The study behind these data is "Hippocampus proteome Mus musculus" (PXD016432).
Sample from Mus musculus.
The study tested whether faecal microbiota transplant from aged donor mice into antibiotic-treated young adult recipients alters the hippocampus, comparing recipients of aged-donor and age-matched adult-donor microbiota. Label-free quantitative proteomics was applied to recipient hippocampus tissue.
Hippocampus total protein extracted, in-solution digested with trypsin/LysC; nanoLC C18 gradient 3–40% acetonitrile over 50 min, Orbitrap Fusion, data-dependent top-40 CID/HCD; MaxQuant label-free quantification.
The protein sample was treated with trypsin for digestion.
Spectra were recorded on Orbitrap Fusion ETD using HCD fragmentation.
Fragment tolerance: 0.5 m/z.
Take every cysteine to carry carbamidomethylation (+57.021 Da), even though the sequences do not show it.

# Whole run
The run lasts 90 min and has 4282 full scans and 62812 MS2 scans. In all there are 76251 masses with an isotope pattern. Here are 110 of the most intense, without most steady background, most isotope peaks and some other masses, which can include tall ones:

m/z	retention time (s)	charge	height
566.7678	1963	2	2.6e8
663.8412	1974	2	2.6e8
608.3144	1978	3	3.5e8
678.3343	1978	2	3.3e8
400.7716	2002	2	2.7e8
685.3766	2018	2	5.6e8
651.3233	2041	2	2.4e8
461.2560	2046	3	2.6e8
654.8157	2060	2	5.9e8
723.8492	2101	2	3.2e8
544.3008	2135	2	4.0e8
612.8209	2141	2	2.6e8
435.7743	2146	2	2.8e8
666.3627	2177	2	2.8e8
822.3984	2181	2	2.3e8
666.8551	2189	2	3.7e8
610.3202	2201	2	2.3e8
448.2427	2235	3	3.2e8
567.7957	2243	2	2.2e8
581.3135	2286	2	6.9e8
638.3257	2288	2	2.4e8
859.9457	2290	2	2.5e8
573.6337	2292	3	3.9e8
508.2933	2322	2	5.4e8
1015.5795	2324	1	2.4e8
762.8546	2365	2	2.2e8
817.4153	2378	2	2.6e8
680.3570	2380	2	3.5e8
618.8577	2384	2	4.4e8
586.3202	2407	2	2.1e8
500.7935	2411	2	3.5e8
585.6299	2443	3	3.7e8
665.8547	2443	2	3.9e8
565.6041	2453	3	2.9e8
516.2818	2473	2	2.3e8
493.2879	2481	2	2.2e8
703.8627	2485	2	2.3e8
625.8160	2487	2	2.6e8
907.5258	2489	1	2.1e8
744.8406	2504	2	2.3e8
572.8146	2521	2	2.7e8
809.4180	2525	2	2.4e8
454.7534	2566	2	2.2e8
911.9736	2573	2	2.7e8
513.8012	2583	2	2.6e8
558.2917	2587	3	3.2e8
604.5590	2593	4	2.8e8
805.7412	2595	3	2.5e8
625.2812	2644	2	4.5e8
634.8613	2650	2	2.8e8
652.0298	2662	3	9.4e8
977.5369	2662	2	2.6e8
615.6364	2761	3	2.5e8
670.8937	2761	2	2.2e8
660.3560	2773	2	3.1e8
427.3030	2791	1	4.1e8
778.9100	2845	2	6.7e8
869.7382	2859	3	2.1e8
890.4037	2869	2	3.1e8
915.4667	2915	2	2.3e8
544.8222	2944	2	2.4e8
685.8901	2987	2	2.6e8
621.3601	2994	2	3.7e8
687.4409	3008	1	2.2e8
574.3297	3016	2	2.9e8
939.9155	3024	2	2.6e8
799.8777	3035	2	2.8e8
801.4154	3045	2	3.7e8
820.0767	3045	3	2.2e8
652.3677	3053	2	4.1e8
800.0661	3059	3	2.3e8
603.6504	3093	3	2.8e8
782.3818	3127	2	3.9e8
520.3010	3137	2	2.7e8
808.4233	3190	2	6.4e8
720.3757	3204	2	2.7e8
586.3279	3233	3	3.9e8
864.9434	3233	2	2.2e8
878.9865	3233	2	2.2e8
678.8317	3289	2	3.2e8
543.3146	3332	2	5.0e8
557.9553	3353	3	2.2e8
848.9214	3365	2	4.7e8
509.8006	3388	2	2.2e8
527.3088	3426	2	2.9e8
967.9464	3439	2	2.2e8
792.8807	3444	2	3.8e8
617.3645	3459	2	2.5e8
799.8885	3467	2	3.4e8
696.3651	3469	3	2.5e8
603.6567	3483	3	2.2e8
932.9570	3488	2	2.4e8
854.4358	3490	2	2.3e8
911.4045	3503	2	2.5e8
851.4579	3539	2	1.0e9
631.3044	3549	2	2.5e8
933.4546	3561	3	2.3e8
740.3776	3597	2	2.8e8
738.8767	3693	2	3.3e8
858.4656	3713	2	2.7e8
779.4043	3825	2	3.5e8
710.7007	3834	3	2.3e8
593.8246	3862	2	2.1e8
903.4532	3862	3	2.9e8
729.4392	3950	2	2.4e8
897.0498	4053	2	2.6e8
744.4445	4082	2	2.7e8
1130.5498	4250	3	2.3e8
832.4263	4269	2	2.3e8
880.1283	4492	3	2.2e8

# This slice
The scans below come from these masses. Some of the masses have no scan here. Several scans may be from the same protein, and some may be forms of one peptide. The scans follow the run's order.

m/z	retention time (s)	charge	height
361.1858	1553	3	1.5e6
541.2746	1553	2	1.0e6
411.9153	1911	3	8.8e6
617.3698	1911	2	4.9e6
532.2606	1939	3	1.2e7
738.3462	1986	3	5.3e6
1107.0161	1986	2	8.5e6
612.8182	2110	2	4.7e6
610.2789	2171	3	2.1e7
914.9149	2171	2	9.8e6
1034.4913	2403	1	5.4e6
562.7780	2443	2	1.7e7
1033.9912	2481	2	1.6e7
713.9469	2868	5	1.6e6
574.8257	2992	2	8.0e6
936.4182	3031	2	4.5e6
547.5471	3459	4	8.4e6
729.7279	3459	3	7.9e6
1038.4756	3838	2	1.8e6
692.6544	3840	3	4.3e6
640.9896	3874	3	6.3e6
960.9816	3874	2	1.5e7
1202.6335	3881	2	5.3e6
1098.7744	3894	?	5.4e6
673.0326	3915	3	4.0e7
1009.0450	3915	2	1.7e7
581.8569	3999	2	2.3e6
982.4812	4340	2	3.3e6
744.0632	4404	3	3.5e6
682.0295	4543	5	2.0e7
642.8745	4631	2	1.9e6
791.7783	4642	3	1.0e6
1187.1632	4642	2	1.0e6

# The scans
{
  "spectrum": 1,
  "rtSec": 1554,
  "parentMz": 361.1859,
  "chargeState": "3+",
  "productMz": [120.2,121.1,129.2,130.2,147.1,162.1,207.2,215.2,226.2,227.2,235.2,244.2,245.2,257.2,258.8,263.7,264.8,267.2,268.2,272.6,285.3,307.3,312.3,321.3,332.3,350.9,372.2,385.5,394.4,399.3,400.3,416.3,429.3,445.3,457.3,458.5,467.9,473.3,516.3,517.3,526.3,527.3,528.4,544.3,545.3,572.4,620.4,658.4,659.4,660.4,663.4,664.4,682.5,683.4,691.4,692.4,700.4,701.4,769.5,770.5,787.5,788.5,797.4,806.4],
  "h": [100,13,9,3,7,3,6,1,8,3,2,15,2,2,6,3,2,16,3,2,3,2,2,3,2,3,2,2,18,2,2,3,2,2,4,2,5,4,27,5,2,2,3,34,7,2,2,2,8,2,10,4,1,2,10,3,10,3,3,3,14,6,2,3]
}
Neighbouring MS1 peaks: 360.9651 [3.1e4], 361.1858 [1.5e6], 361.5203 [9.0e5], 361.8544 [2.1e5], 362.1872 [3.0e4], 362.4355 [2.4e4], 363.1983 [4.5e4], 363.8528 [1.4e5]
Assigned peaks:
120.2: imm. F
129.2: y1-H2O
147.1: y1
226.2: y2-H2O
244.2: y2
267.2: a2
350.9: y7++
394.4: y8++
467.9: y9++
528.4: y5
700.4: y7
701.4: y7 13C
787.5: y8
788.5: y8 13C
Best match: FFSGDRGAPK 0.99
Source protein: Isoform 4 of Myelin basic protein (Mbp, P04370-4) (or a close relative)

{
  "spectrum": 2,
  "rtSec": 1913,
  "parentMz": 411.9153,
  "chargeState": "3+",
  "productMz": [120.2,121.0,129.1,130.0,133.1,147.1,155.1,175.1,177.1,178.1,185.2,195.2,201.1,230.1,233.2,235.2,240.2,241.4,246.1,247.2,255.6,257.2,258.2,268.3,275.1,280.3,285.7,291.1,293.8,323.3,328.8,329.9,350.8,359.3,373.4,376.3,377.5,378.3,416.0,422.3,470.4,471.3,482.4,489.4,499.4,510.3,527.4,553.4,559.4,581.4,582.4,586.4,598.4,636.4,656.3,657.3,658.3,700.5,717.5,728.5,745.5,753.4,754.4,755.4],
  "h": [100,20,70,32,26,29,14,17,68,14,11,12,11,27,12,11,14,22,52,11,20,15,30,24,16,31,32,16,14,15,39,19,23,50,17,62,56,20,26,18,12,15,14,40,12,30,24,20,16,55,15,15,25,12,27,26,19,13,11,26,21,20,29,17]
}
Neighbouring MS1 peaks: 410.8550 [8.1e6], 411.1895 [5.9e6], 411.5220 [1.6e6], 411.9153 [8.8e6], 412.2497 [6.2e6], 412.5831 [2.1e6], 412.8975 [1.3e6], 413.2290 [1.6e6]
Assigned peaks:
120.2: imm. F
129.1: y1-H2O
147.1: y1
257.2: a2 or y2-H2O
258.2: y2-NH3
268.3: b2-NH3
275.1: y2
373.4: b6++
376.3: y3
471.3: y4-H2O or b8-H2O++
489.4: y4
510.3: b4-NH3
527.4: b4
553.4: y9++
598.4: b5
636.4: y5
745.5: b6
Best match: KRLEAFLTQK 0.99
Source protein: Dual specificity mitogen-activated protein kinase kinase 1 (Map2k1, P31938) (or a close relative)

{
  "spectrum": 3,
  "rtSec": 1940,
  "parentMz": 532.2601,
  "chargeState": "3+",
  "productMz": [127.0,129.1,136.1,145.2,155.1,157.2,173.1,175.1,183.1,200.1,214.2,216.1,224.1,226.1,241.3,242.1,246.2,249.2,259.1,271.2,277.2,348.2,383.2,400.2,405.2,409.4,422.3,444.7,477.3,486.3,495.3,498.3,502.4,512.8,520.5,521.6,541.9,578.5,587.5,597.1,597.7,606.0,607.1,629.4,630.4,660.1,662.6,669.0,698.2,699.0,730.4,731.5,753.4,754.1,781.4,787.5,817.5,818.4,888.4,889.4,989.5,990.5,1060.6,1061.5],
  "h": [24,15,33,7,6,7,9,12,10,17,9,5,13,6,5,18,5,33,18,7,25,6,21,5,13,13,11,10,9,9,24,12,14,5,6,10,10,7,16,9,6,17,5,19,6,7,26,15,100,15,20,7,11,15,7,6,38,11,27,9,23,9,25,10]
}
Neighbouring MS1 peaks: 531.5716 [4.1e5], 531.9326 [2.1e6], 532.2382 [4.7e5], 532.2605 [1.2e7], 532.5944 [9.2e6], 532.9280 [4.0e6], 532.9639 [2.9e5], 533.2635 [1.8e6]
Assigned peaks:
136.1: imm. Y
157.2: y1-H2O
175.1: y1
246.2: y2
259.1: b2
383.2: y3
400.2: y7-H2O++
409.4: y7++
422.3: b3
444.7: y8++
486.3: y9-H2O++
495.3: y9++
498.3: y4
587.5: y11++
629.4: y5
630.4: y5 13C
669.0: y12++
730.4: y6
731.5: y6 13C
817.5: y7
818.4: y7 13C
888.4: y8
889.4: y8 13C
989.5: y9
990.5: y9 13C
1060.6: y10
1061.5: y10 13C
Best match: [Carbamyl]-SKYLATASTMDHAR 0.60; or SK[Carbamyl]YLATASTMDHAR 0.30
Positional isomers that this scan does not fully resolve.
Source protein: Isoform 4 of Myelin basic protein (Mbp, P04370-4) (or a close relative)

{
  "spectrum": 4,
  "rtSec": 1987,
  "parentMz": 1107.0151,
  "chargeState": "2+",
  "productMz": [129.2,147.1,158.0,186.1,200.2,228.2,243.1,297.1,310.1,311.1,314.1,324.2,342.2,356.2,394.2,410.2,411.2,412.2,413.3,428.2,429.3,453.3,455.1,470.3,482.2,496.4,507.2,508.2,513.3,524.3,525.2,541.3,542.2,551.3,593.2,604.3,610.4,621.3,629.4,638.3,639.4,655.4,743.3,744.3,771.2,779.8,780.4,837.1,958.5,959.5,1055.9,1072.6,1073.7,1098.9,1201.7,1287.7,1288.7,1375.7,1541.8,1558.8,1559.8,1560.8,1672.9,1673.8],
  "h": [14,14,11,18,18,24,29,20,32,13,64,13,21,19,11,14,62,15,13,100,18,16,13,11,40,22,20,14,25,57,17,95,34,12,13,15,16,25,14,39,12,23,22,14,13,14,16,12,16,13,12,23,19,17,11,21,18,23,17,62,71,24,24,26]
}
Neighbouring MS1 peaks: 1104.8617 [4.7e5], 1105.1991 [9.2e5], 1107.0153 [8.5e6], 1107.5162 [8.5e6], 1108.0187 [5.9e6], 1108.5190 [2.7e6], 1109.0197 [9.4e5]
Assigned peaks:
129.2: y1-H2O
147.1: y1
158.0: a2
186.1: b2
297.1: b3-NH3
310.1: y2
314.1: b3
394.2: y3-NH3
410.2: b4-H2O
411.2: y3
412.2: y3 13C
428.2: b4
429.3: b4 13C
482.2: y4
513.3: a5
524.3: b5-NH3
525.2: b5-NH3 13C
541.3: b5
542.2: b5 13C
629.4: y5
638.3: b6-NH3
639.4: b6-NH3 13C
655.4: b6
743.3: y6
779.8: y14++
837.1: y15++
958.5: y8
1072.6: y9
1073.7: y9 13C
1287.7: y11
1288.7: y11 13C
1541.8: y14-NH3
1558.8: y14
1559.8: y14 13C
1672.9: y15
1673.8: y15 13C
Best match: NAQNINPSSSQNSQNFATYK 0.99
Source protein: Glutamate receptor 2 (Gria2, P23819)

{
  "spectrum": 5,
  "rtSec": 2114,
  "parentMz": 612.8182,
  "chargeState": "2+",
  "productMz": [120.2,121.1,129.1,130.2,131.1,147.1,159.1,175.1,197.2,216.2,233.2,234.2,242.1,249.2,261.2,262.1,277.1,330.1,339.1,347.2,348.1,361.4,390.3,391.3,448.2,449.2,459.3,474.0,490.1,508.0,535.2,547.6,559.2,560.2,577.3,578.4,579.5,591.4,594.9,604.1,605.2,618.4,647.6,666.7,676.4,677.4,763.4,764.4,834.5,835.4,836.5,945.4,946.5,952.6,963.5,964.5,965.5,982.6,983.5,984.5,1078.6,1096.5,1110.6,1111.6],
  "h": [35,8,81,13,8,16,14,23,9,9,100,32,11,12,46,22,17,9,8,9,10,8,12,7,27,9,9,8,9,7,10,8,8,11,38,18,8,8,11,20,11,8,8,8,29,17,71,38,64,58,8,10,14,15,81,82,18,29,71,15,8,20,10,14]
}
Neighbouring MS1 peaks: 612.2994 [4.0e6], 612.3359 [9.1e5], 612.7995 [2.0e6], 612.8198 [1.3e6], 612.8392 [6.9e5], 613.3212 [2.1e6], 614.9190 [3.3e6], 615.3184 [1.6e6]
Assigned peaks:
129.1: y1-H2O
147.1: y1
159.1: imm. W
242.1: b2
262.1: y2
577.3: y5
578.4: y5 13C
604.1: precursor-H2O++
763.4: y6
764.4: y6 13C
945.4: b8-H2O
946.5: b8-NH3
963.5: b8
983.5: y8
984.5: y8 13C
1096.5: y9
Best match: KIGYWSEVDK 0.99
Source protein: Glutamate receptor 2 (Gria2, P23819)

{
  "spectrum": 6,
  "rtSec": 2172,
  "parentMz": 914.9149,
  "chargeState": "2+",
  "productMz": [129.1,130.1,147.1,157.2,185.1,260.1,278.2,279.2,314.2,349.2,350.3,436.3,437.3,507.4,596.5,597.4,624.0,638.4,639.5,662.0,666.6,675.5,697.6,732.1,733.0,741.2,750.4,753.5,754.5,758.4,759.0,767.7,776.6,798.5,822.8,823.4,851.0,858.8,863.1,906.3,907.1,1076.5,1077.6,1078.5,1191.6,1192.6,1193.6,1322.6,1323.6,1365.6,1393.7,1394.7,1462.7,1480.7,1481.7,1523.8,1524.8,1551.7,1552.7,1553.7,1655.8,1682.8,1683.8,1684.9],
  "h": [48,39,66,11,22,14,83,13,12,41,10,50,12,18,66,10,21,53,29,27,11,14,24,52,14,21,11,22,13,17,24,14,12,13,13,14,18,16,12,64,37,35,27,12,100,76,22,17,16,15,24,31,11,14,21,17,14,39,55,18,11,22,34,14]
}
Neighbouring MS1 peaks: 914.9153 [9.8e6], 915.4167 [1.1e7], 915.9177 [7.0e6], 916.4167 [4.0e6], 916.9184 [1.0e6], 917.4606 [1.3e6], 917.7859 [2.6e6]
Assigned peaks:
129.1: y1-H2O
147.1: y1
157.2: a2
185.1: b2
260.1: y2-H2O
278.2: y2
314.2: b3
349.2: y3
350.3: y3 13C
436.3: y4
437.3: y4 13C
507.4: y5
596.5: b10++
638.4: y6
639.5: y6 13C
662.0: b11++
753.5: y7
754.5: y7 13C
758.4: y13++
798.5: b7
906.3: precursor-H2O++
1076.5: b9
1077.6: b9 13C
1191.6: b10
1192.6: b10 13C
1322.6: b11
1323.6: b11 13C
1365.6: a12
1393.7: b12
1462.7: b13-H2O
1480.7: b13
1523.8: a14
1551.7: b14
1682.8: b15
Best match: LAEQAERYDDMASAMK 0.99
Source protein: 14-3-3 protein eta (Ywhah, P68510)

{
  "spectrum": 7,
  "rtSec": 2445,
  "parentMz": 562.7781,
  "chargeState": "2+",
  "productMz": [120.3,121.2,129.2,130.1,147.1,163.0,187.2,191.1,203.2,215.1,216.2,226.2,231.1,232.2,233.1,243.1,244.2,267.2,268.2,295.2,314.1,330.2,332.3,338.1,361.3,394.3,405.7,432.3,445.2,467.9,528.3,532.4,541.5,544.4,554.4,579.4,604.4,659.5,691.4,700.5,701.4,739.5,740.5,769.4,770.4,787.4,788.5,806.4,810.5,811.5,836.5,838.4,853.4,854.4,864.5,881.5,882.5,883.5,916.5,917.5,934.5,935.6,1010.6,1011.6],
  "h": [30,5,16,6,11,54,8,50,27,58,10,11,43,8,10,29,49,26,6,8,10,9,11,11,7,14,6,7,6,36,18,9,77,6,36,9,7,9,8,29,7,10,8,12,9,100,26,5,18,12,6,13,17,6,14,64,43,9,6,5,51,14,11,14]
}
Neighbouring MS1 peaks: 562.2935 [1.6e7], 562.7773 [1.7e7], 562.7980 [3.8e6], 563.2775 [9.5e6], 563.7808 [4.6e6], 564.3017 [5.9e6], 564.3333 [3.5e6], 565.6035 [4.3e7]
Against scan 1, the neutral mass is about 43.01 Da heavier. Recurring here: that scan's y1, y2, y5, y7, y8, y8++ and y9++.
Assigned peaks:
120.3: imm. F
129.2: y1-H2O
147.1: y1
163.0: a1
191.1: b1
226.2: y2-H2O
244.2: y2
338.1: b2
394.3: y8++
467.9: y9++
528.3: y5
700.5: y7
701.4: y7 13C
769.4: y8-H2O
787.4: y8
788.5: y8 13C
810.5: b7
811.5: b7 13C
853.4: a8
864.5: b8-NH3
881.5: b8
882.5: b8 13C
916.5: y9-H2O
934.5: y9
935.6: y9 13C
Best match: [Carbamyl]-FFSGDRGAPK 0.90
Source protein: Isoform 4 of Myelin basic protein (Mbp, P04370-4) (or a close relative)

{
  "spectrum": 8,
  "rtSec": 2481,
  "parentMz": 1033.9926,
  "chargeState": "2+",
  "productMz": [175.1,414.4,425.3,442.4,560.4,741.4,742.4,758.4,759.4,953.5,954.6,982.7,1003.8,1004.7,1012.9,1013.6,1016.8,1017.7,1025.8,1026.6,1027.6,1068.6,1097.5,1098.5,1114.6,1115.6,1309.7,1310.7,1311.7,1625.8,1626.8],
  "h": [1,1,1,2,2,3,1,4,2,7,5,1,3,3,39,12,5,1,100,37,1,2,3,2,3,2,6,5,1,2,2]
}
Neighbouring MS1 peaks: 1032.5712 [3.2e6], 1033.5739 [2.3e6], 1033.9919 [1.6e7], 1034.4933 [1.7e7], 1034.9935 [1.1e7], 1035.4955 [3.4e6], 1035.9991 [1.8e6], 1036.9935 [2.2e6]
Assigned peaks:
425.3: b4-NH3
442.4: b4
953.5: y8
954.6: y8 13C
1097.5: b10-NH3
1098.5: b10-NH3 13C
1114.6: b10
1115.6: b10 13C
Best match: ELAQAEDELDEAHNQARK 0.60
Source protein: Coiled-coil domain-containing protein 102A (Ccdc102a, Q3TMW1), if the peptide is right

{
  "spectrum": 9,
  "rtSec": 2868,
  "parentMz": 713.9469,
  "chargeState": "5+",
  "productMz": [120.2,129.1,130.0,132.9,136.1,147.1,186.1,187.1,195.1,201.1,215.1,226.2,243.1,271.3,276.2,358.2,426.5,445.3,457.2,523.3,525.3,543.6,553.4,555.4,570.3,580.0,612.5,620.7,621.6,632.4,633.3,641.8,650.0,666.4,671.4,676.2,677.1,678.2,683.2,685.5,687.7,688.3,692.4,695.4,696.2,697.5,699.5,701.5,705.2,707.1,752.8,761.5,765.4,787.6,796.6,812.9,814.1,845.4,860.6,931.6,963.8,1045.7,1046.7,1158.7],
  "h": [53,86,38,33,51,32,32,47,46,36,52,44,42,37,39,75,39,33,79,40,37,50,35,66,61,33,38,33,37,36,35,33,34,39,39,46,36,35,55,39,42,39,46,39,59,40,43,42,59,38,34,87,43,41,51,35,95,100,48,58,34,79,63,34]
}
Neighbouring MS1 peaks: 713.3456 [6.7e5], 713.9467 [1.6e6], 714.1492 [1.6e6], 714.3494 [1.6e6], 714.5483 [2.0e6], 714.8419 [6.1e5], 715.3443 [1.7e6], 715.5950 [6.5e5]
Assigned peaks:
120.2: imm. F
129.1: y1-H2O
136.1: imm. Y
147.1: y1
195.1: b2
358.2: b3
525.3: b9++
570.3: b5
632.4: y5
761.5: y6
845.4: b7
860.6: y7
931.6: y8
1045.7: y9
1046.7: y9 13C
Best match: GHYVLCDFGSATNKFQNPQAEGVNAVEDEIKK 0.99
Source protein: AP2-associated protein kinase 1 (Aak1, Q3UHJ0)

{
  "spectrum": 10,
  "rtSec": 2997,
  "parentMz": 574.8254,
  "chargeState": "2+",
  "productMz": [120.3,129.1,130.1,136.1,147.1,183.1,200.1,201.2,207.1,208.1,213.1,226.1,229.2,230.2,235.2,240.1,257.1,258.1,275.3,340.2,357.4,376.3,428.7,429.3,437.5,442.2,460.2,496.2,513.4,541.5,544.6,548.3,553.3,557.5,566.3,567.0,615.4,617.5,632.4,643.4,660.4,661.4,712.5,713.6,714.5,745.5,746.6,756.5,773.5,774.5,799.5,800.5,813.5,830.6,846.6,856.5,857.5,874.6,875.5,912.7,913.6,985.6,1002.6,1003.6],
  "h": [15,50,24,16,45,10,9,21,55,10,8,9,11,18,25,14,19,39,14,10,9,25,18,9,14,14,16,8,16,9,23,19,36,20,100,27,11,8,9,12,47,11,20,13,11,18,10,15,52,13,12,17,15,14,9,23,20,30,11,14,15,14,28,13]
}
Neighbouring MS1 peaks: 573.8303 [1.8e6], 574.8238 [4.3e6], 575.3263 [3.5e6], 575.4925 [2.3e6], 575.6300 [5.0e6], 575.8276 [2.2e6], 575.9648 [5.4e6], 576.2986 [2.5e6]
Against scan 2, this peptide measures about 85.09 Da lighter. Recurring here: that scan's y1, y2 and y3. Moved by the same mass: scan 2's b4 to 442.2 (b3 here), b5 to 513.4 (b4 here), b6 to 660.4 (b5 here).
Assigned peaks:
120.3: imm. F
129.1: y1-H2O
147.1: y1
200.1: b1
257.1: y2-H2O or b4++
275.3: y2
376.3: y3
442.2: b3
513.4: b4
632.4: a5
643.4: b5-NH3
660.4: b5
661.4: b5 13C
773.5: b6
774.5: b6 13C
846.6: a7
856.5: b7-H2O
874.6: b7
875.5: b7 13C
1002.6: b8
1003.6: b8 13C
Best match: [Carbamyl]-RLEAFLTQK 0.75
Source protein: Dual specificity mitogen-activated protein kinase kinase 1 (Map2k1, P31938) (or a close relative), if the peptide is right

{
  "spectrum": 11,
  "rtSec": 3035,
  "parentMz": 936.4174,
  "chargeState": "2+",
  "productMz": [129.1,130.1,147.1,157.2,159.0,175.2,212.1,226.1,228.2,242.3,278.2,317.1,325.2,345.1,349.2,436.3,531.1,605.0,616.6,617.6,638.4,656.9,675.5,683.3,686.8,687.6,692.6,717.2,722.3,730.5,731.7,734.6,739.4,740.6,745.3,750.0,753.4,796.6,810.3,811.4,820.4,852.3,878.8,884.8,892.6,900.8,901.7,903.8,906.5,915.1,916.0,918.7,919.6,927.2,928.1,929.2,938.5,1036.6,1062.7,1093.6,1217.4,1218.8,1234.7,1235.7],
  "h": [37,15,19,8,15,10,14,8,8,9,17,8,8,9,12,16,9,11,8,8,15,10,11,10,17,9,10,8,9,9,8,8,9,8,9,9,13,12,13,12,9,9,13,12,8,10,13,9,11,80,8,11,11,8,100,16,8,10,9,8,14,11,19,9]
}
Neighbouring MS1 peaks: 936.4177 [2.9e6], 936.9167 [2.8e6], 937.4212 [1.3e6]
Relative to scan 6, the neutral mass is about 43.01 Da heavier. Recurring here: that scan's y1, y2, y3, y4, y6 and y7. Moved by the same mass, divided by the ion's charge: that scan's b2 to 228.2, b11++ to 683.3.
Assigned peaks:
129.1: a1
147.1: y1
157.2: b1
228.2: b2
278.2: y2
349.2: y3
436.3: y4
638.4: y6
683.3: b11++
753.4: y7
Best match: [Carbamyl]-LAEQAERYDDMASAMK 0.85
Source protein: 14-3-3 protein eta (Ywhah, P68510)

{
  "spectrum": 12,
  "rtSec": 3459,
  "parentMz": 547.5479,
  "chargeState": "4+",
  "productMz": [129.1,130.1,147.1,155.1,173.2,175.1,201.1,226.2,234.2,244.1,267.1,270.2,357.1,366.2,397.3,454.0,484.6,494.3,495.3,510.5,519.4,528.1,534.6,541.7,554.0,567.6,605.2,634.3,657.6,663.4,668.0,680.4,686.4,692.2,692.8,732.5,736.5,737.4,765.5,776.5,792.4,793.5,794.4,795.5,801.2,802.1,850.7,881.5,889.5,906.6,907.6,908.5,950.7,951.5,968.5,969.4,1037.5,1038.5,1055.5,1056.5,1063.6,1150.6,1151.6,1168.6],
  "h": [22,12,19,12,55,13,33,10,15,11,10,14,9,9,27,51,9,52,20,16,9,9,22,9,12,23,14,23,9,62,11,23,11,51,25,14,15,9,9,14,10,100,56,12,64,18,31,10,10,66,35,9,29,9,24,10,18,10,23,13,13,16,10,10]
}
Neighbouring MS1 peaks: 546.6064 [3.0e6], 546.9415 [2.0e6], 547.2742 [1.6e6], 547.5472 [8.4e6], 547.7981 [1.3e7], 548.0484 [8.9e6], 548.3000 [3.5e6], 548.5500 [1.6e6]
Assigned peaks:
129.1: y1-H2O
147.1: y1
173.2: a2
201.1: b2
234.2: y2
270.2: b3-H2O
397.3: y3
454.0: y8++
494.3: y4
495.3: y4 13C
510.5: y9++
534.6: y14+++
541.7: b10++
554.0: y10++
567.6: y15+++
605.2: y16+++ or y5-NH3
634.3: y17+++
663.4: y18+++
668.0: y12++
692.2: y19+++
732.5: y13++
736.5: y6
776.5: y7-NH3
793.5: y7
794.4: y7 13C
801.2: y14++
850.7: y15++
889.5: y8-NH3
906.6: y8
907.6: y8 13C
950.7: y17++
1037.5: y19++
1150.6: b11-H2O
1151.6: b11-H2O 13C
1168.6: b11
Best match: LSSSIVHEIDSILGNKPYSK 0.99
Source protein: Voltage-gated potassium channel subunit beta-2 (Kcnab2, P62482)

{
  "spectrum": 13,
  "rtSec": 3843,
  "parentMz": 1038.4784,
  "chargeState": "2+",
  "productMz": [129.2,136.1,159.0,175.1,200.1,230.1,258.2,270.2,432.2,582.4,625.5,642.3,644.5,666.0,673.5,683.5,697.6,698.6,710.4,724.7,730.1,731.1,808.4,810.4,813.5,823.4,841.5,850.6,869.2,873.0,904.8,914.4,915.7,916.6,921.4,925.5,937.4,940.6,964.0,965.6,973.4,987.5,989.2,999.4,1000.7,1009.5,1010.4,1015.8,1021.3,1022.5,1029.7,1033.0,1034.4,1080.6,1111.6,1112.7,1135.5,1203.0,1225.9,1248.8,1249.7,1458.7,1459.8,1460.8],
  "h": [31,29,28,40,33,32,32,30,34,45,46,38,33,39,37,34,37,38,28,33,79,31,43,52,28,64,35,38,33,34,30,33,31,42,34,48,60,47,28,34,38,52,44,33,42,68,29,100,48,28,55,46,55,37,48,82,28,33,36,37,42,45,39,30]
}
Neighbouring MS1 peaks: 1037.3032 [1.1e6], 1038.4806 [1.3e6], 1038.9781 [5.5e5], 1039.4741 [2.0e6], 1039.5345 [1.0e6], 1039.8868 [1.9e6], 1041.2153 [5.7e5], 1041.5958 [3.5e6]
Assigned peaks:
136.1: imm. Y
159.0: imm. W
175.1: y1
270.2: y2-H2O
432.2: b3
582.4: y4
730.1: y11++
810.4: y6 or b7-H2O
813.5: b13++
925.5: y7
964.0: y15-H2O++
965.6: b8
1029.7: precursor-H2O++
1111.6: y8
1248.8: y9
1458.7: y11
1459.8: y11 13C
Best match: MNWGEPIHWDLDMYIR 0.99
Source protein: NADH dehydrogenase [ubiquinone] 1 beta subcomplex subunit 8, mitochondrial (Ndufb8, Q9D6J5)

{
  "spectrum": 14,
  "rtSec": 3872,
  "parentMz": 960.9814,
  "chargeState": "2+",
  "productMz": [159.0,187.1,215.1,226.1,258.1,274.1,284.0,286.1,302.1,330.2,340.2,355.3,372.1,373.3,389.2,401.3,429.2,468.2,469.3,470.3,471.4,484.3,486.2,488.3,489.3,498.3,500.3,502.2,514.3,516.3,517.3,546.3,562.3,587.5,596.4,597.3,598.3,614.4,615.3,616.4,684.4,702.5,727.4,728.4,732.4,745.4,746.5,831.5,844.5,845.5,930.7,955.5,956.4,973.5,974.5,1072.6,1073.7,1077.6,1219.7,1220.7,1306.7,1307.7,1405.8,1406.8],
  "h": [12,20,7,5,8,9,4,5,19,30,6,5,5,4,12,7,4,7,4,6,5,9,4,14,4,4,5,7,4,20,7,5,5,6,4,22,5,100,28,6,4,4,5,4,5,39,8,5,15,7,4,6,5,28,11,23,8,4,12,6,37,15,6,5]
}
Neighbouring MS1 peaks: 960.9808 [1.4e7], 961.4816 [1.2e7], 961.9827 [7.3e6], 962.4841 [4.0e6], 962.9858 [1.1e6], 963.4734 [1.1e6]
Assigned peaks:
159.0: imm. W
187.1: a2
215.1: b2
258.1: y2-NH3
302.1: a3
330.2: b3
372.1: y3-NH3
389.2: y3
488.3: a4
498.3: b4-H2O
500.3: y4-NH3
516.3: b4
517.3: y4
587.5: a5
596.4: y5-H2O
597.3: b5-H2O or y5-NH3
614.4: y5
615.3: b5
616.4: b5 13C
684.4: b6-H2O
702.5: b6
727.4: y6-H2O
745.4: y6
746.5: y6 13C
831.5: b7-H2O
844.5: y7
845.5: y7 13C
930.7: b8-H2O
955.5: y8-H2O
973.5: y8
974.5: y8 13C
1072.6: y9
1073.7: y9 13C
1077.6: b9
1219.7: y10
1220.7: y10 13C
1306.7: y11
1307.7: b11
1405.8: y12
1406.8: y12 13C
Best match: TIDWVSFVEVMPQNQK 0.99
Source protein: ATP synthase peripheral stalk subunit d, mitochondrial (Atp5pd, Q9DCX2)

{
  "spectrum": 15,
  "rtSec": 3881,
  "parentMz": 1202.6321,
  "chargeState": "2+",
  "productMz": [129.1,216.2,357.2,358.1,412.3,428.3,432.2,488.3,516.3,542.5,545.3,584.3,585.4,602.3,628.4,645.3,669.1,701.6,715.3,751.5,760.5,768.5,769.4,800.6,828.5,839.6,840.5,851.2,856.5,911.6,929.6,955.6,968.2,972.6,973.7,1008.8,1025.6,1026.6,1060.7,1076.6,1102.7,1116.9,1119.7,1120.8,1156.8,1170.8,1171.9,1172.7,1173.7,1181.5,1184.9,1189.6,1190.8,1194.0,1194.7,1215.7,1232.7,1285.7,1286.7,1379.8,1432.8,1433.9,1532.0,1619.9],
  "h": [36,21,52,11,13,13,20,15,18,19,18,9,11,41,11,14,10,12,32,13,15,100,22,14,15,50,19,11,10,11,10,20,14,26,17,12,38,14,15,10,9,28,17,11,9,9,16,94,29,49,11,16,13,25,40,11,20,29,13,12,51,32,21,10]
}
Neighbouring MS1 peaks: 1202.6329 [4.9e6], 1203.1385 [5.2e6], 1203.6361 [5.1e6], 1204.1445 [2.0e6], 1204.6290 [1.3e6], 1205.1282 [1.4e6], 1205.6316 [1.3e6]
Assigned peaks:
129.1: y1-H2O
357.2: y3
358.1: y3 13C
428.3: y4
488.3: a4
516.3: b4
542.5: y5
628.4: b5-NH3
645.3: b5
751.5: y7-NH3
760.5: b6
768.5: y7
769.4: y7 13C
839.6: y8
840.5: y8 13C
856.5: b7-NH3
955.6: b8-NH3
972.6: b8
973.7: b8 13C
1025.6: y9
1026.6: y9 13C
1102.7: b9-NH3
1119.7: b9
1120.8: b9 13C
1172.7: y10
1173.7: y10 13C
1215.7: b10-NH3
1232.7: b10
1285.7: y11
1286.7: y11 13C
1379.8: b11
1432.8: y12
1433.9: y12 13C
1532.0: y13
1619.9: b13-NH3
Best match: ESK[Carbamyl]KEDLVFIFWAPENAPLK 0.35; or ESKK[Carbamyl]EDLVFIFWAPENAPLK 0.35; or [Carbamyl]-ESKKEDLVFIFWAPENAPLK 0.10
Positional isomers that this scan does not fully resolve.
Source protein: Cofilin-1 (Cfl1, P18760)

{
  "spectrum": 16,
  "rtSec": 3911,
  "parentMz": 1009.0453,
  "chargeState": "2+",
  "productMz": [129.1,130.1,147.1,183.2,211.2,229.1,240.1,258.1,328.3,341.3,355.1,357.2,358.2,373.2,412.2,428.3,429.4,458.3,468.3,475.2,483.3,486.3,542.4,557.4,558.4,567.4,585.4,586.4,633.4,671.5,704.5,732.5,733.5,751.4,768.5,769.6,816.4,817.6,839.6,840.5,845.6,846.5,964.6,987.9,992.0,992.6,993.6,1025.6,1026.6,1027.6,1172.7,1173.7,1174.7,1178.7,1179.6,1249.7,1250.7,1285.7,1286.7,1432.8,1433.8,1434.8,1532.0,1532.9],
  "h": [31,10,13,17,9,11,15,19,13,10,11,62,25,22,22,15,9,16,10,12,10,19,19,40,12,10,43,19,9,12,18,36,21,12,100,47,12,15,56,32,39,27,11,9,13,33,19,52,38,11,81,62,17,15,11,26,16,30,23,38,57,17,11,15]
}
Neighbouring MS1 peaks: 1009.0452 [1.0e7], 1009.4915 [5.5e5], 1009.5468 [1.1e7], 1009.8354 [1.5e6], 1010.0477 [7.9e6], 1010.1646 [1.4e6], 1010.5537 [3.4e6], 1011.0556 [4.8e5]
Assigned peaks:
129.1: y1-H2O
147.1: y1
240.1: b2-H2O
258.1: b2
355.1: b3-H2O
357.2: y3
373.2: b3
428.3: y4
458.3: a4
468.3: b4-H2O
486.3: b4
542.4: y5
557.4: a5
567.4: b5-H2O
585.4: b5
586.4: b5 13C
671.5: y6
704.5: a6
732.5: b6
733.5: b6 13C
751.4: y7-NH3
768.5: y7
769.6: y7 13C
817.6: a7
839.6: y8
840.5: y8 13C
845.6: b7
846.5: b7 13C
964.6: a8
992.6: b8
993.6: b8 13C
1025.6: y9
1026.6: y9 13C
1172.7: y10
1173.7: y10 13C
1178.7: b9
1179.6: b9 13C
1249.7: b10
1250.7: b10 13C
1285.7: y11
1286.7: y11 13C
1432.8: y12
1532.0: y13
Best match: KEDLVFIFWAPENAPLK 0.99
Source protein: Cofilin-1 (Cfl1, P18760)

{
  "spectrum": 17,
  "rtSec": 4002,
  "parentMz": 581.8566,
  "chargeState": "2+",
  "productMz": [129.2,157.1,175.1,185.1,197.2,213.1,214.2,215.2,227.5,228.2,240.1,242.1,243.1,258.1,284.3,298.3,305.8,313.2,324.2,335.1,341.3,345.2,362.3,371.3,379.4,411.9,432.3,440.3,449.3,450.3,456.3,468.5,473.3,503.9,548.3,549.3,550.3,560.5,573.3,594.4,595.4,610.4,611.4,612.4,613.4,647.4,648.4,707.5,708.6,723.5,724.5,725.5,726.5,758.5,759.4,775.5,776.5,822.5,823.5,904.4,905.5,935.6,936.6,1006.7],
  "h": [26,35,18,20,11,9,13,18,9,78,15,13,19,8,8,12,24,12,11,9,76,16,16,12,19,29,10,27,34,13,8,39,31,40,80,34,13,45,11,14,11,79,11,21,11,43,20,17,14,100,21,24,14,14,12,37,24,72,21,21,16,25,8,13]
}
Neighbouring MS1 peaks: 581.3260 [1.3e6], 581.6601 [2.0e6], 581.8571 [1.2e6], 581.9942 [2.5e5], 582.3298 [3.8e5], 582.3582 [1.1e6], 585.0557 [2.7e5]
Assigned peaks:
129.2: a1
157.1: b1
175.1: y1
214.2: y2-H2O
215.2: y2-NH3
228.2: b2
305.8: y5++
313.2: a3
341.3: b3
345.2: y3
362.3: y6++
411.9: y7++
440.3: b4
456.3: y4-NH3
468.5: y8++
473.3: y4
503.9: y9++
610.4: y5
611.4: y5 13C
723.5: y6
724.5: y6 13C
822.5: y7
823.5: y7 13C
935.6: y8
936.6: y8 13C
1006.7: y9
Best match: [Carbamyl]-LALVLHQLGR 0.90
Source protein: Tetratricopeptide repeat protein 7B (Ttc7b, E9Q6P5)

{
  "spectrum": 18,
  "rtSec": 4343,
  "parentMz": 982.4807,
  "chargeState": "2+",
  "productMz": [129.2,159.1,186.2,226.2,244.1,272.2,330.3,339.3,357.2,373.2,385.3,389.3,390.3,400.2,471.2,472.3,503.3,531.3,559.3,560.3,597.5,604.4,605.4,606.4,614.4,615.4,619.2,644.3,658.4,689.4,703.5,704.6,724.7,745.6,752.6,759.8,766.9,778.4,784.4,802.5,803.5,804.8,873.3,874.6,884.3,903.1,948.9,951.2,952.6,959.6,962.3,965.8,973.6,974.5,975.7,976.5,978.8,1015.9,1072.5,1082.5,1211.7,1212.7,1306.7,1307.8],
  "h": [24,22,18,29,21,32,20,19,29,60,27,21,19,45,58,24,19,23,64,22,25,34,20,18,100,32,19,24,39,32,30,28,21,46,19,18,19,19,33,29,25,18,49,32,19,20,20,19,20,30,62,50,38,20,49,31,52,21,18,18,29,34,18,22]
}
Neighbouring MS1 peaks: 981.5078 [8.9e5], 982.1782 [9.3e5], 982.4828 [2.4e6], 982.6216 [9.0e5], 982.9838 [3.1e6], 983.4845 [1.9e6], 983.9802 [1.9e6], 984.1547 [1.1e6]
Relative to scan 14, this peptide measures about 43.00 Da heavier. The peaks in common include that scan's y3, y5, y9 and y11. Shifted by that mass: that scan's b3 to 373.2, b4 to 559.3, b5 to 658.4.
Assigned peaks:
129.2: y1-H2O
159.1: imm. W
373.2: b3
389.3: y3
531.3: a4
559.3: b4
560.3: b4 13C
597.5: y5-NH3
614.4: y5
615.4: y5 13C
658.4: b5
703.5: y12++
745.6: y6 or b6
1072.5: y9
1306.7: y11
Best match: [Carbamyl]-TIDWVSFVEVMPQNQK 0.90
Source protein: ATP synthase peripheral stalk subunit d, mitochondrial (Atp5pd, Q9DCX2)

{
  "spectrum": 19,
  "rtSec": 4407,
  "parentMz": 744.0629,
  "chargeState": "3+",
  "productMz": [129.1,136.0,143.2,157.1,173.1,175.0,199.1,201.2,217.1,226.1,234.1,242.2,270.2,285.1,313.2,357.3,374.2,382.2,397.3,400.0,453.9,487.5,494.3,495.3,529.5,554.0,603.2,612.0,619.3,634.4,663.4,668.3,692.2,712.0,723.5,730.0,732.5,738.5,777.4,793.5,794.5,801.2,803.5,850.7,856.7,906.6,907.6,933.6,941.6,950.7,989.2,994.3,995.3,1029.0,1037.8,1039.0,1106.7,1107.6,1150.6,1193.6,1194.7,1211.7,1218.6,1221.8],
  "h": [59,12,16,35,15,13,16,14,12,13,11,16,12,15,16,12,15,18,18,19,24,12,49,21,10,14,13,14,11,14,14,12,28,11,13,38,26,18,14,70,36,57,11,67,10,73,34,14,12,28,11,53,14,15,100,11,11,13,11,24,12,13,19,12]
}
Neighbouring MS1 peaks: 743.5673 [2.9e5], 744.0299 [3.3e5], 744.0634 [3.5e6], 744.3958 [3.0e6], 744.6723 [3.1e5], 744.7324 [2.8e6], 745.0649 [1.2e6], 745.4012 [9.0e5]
Against scan 12, the neutral mass is about 43.00 Da heavier. Recurring here: scan 12's y12++, y13++, y14++, y15++, y17++, y17+++, y19++ and y19+++. Shifted by that mass: that scan's b11 to 1211.7.
Assigned peaks:
129.1: a1 or y1-H2O
136.0: imm. Y
157.1: b1
217.1: y2-NH3
226.1: b2-H2O
234.1: y2
313.2: b3-H2O
397.3: y3
453.9: y8++
494.3: y4
495.3: y4 13C
554.0: y10++ or b10-H2O++
634.4: y17+++
668.3: y12++
692.2: y19+++
732.5: y13++
793.5: y7
794.5: y7 13C
801.2: y14++
850.7: y15++
906.6: y8
907.6: y8 13C
950.7: y17++
994.3: y18++
1037.8: y19++
1106.7: y10
1193.6: b11-H2O
1194.7: b11-H2O 13C
1211.7: b11
1221.8: y11
Best match: [Carbamyl]-LSSSIVHEIDSILGNKPYSK 0.80
Source protein: Voltage-gated potassium channel subunit beta-2 (Kcnab2, P62482), if the peptide is right

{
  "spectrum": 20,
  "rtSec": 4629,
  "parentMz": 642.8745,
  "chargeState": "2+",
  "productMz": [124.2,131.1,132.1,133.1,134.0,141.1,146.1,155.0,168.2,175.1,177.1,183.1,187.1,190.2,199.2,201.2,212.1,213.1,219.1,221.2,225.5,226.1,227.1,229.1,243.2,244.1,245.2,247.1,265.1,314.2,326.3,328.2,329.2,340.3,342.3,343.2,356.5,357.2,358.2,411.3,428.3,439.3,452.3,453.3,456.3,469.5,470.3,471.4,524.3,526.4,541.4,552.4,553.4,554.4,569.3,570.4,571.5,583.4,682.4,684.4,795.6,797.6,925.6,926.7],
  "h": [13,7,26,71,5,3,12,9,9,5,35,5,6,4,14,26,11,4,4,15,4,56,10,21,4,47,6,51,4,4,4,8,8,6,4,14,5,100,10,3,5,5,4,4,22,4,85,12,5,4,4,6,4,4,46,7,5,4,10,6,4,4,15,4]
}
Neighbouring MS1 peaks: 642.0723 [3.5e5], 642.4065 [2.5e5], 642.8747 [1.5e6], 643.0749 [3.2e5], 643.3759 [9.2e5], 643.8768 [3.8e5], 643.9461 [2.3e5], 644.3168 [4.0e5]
Assigned peaks:
131.1: b1
132.1: y1
226.1: b2-H2O
229.1: y2-H2O
244.1: b2
247.1: y2
329.2: a3
342.3: y3-H2O
343.2: y3-NH3
357.2: b3
358.2: b3 13C
452.3: b4-H2O
456.3: y4-NH3
470.3: b4
471.4: b4 13C
541.4: a5
569.3: b5
570.4: b5 13C
583.4: y5-H2O
684.4: b6
925.6: b8
926.7: b8 13C
Best match: [Carbamyl]-SLLLVDQLIDL 0.90
Source protein: AP2-associated protein kinase 1 (Aak1, Q3UHJ0)

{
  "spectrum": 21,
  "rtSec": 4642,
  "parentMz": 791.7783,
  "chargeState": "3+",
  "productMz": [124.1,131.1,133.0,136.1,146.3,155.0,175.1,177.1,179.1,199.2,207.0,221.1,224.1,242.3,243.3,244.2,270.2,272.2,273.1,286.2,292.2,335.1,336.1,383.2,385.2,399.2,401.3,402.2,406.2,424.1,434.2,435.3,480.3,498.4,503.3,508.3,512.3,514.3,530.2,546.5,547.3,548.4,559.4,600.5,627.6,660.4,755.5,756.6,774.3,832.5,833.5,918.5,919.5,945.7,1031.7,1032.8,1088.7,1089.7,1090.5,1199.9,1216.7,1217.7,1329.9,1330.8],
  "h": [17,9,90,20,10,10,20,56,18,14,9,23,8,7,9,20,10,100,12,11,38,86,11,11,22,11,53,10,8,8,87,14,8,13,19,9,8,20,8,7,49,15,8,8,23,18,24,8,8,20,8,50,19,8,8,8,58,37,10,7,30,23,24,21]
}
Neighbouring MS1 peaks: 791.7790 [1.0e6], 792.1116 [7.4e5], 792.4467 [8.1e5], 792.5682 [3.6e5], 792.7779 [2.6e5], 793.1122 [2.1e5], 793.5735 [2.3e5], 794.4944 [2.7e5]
Assigned peaks:
136.1: imm. Y
175.1: y1
179.1: a1
207.0: b1
272.2: y2
335.1: b2
383.2: y3-H2O
401.3: y3
402.2: y3 13C
406.2: a3
434.2: b3
435.3: b3 13C
514.3: y4
530.2: b4-NH3
547.3: b4
548.4: b4 13C
660.4: b5
755.5: y6
756.6: y6 13C
832.5: b7
833.5: b7 13C
918.5: y7
919.5: y7 13C
945.7: b8
1031.7: y8
1088.7: y9
1089.7: y9 13C
1216.7: y10
1217.7: y10 13C
1329.9: y11
1330.8: y11 13C
Best match: [Carbamyl]-YQVLLDGLVLQGLYQLLEPR 0.90
Source protein: V-type proton ATPase subunit E 1 (Atp6v1e1, P50518)

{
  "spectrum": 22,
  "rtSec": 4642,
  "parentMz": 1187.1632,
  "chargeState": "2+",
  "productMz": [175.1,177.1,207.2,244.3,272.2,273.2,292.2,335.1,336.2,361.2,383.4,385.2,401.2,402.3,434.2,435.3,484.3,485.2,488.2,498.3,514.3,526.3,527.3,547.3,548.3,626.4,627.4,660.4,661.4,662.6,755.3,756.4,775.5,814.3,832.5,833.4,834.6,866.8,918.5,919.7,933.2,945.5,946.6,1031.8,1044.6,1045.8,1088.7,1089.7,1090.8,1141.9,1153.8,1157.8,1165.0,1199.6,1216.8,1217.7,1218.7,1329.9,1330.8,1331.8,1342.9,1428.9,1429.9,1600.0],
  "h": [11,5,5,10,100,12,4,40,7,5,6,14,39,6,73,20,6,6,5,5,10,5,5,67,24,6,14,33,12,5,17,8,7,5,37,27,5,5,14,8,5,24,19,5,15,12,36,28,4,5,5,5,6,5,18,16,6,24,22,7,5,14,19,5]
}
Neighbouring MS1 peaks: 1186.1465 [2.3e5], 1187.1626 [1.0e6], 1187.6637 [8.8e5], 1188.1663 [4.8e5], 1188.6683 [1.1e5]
Same neutral mass as scan 21, in a different charge state and at about the same time. The peaks in common include that scan's y1, y2, y3, y4, y7, y9, y10 and y11.
Assigned peaks:
175.1: y1
207.2: b1
272.2: y2
335.1: b2
383.4: y3-H2O
401.2: y3
402.3: y3 13C
434.2: b3
435.3: b3 13C
514.3: y4
547.3: b4
548.3: b4 13C
627.4: y5
660.4: b5
661.4: b5 13C
775.5: b6
814.3: b7-H2O
832.5: b7
918.5: y7
945.5: b8
1044.6: b9
1045.8: b9 13C
1088.7: y9
1089.7: y9 13C
1157.8: b10
1199.6: y10-NH3
1216.8: y10
1217.7: y10 13C
1329.9: y11
1330.8: y11 13C
1342.9: b12
1428.9: y12
Best match: [Carbamyl]-YQVLLDGLVLQGLYQLLEPR 0.90
Source protein: V-type proton ATPase subunit E 1 (Atp6v1e1, P50518)

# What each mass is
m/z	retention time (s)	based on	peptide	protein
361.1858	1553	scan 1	FFSGDRGAPK	Mbp (or a close relative)
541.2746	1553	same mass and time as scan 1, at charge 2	FFSGDRGAPK	Mbp (or a close relative)
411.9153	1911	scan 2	KRLEAFLTQK	Map2k1 (or a close relative)
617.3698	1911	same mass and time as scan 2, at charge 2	KRLEAFLTQK	Map2k1 (or a close relative)
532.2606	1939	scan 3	[Carbamyl]-SKYLATASTMDHAR (site uncertain)	Mbp (or a close relative)
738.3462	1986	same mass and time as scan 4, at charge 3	NAQNINPSSSQNSQNFATYK	Gria2
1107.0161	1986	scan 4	NAQNINPSSSQNSQNFATYK	Gria2
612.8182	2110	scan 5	KIGYWSEVDK	Gria2
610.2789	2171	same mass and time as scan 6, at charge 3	LAEQAERYDDMASAMK	Ywhah
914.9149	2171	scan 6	LAEQAERYDDMASAMK	Ywhah
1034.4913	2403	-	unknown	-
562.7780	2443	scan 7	[Carbamyl]-FFSGDRGAPK	Mbp (or a close relative)
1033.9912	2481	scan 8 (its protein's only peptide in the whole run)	ELAQAEDELDEAHNQARK (uncertain)	Ccdc102a, if the peptide is right (rests on one peptide)
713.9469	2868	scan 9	GHYVLCDFGSATNKFQNPQAEGVNAVEDEIKK	Aak1
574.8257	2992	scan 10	[Carbamyl]-RLEAFLTQK (uncertain)	Map2k1 (or a close relative), if the peptide is right
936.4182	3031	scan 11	[Carbamyl]-LAEQAERYDDMASAMK	Ywhah
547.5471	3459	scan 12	LSSSIVHEIDSILGNKPYSK	Kcnab2
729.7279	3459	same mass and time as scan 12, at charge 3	LSSSIVHEIDSILGNKPYSK	Kcnab2
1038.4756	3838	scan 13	MNWGEPIHWDLDMYIR	Ndufb8
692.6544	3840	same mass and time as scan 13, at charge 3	MNWGEPIHWDLDMYIR	Ndufb8
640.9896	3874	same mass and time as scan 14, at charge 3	TIDWVSFVEVMPQNQK	Atp5pd
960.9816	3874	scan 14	TIDWVSFVEVMPQNQK	Atp5pd
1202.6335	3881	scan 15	ESK[Carbamyl]KEDLVFIFWAPENAPLK (site uncertain)	Cfl1
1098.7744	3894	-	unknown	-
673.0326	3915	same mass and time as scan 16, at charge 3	KEDLVFIFWAPENAPLK	Cfl1
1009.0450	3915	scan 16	KEDLVFIFWAPENAPLK	Cfl1
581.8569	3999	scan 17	[Carbamyl]-LALVLHQLGR	Ttc7b
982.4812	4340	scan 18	[Carbamyl]-TIDWVSFVEVMPQNQK	Atp5pd
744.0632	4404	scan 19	[Carbamyl]-LSSSIVHEIDSILGNKPYSK (uncertain)	Kcnab2, if the peptide is right
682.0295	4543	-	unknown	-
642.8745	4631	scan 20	[Carbamyl]-SLLLVDQLIDL	Aak1
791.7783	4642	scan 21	[Carbamyl]-YQVLLDGLVLQGLYQLLEPR	Atp6v1e1
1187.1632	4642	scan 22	[Carbamyl]-YQVLLDGLVLQGLYQLLEPR	Atp6v1e1

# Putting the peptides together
- Scans 1, 3 and 7: 2 peptides of Isoform 4 of Myelin basic protein (Mbp, P04370-4). These scans cover residues 11-24 and 43-52 of its 195 residues. Each could also come from a close relative.
- Scans 4 and 5: 2 peptides of Glutamate receptor 2 (Gria2, P23819). These scans cover residues 385-394 and 851-870 of its 883 residues.
- Scans 9 and 20: 2 peptides of AP2-associated protein kinase 1 (Aak1, Q3UHJ0). These scans cover residues 188-219 and 949-959 of its 959 residues.
- Scans 15 and 16: 2 peptides of Cofilin-1 (Cfl1, P18760). These scans cover residues 93-112 of its 166 residues.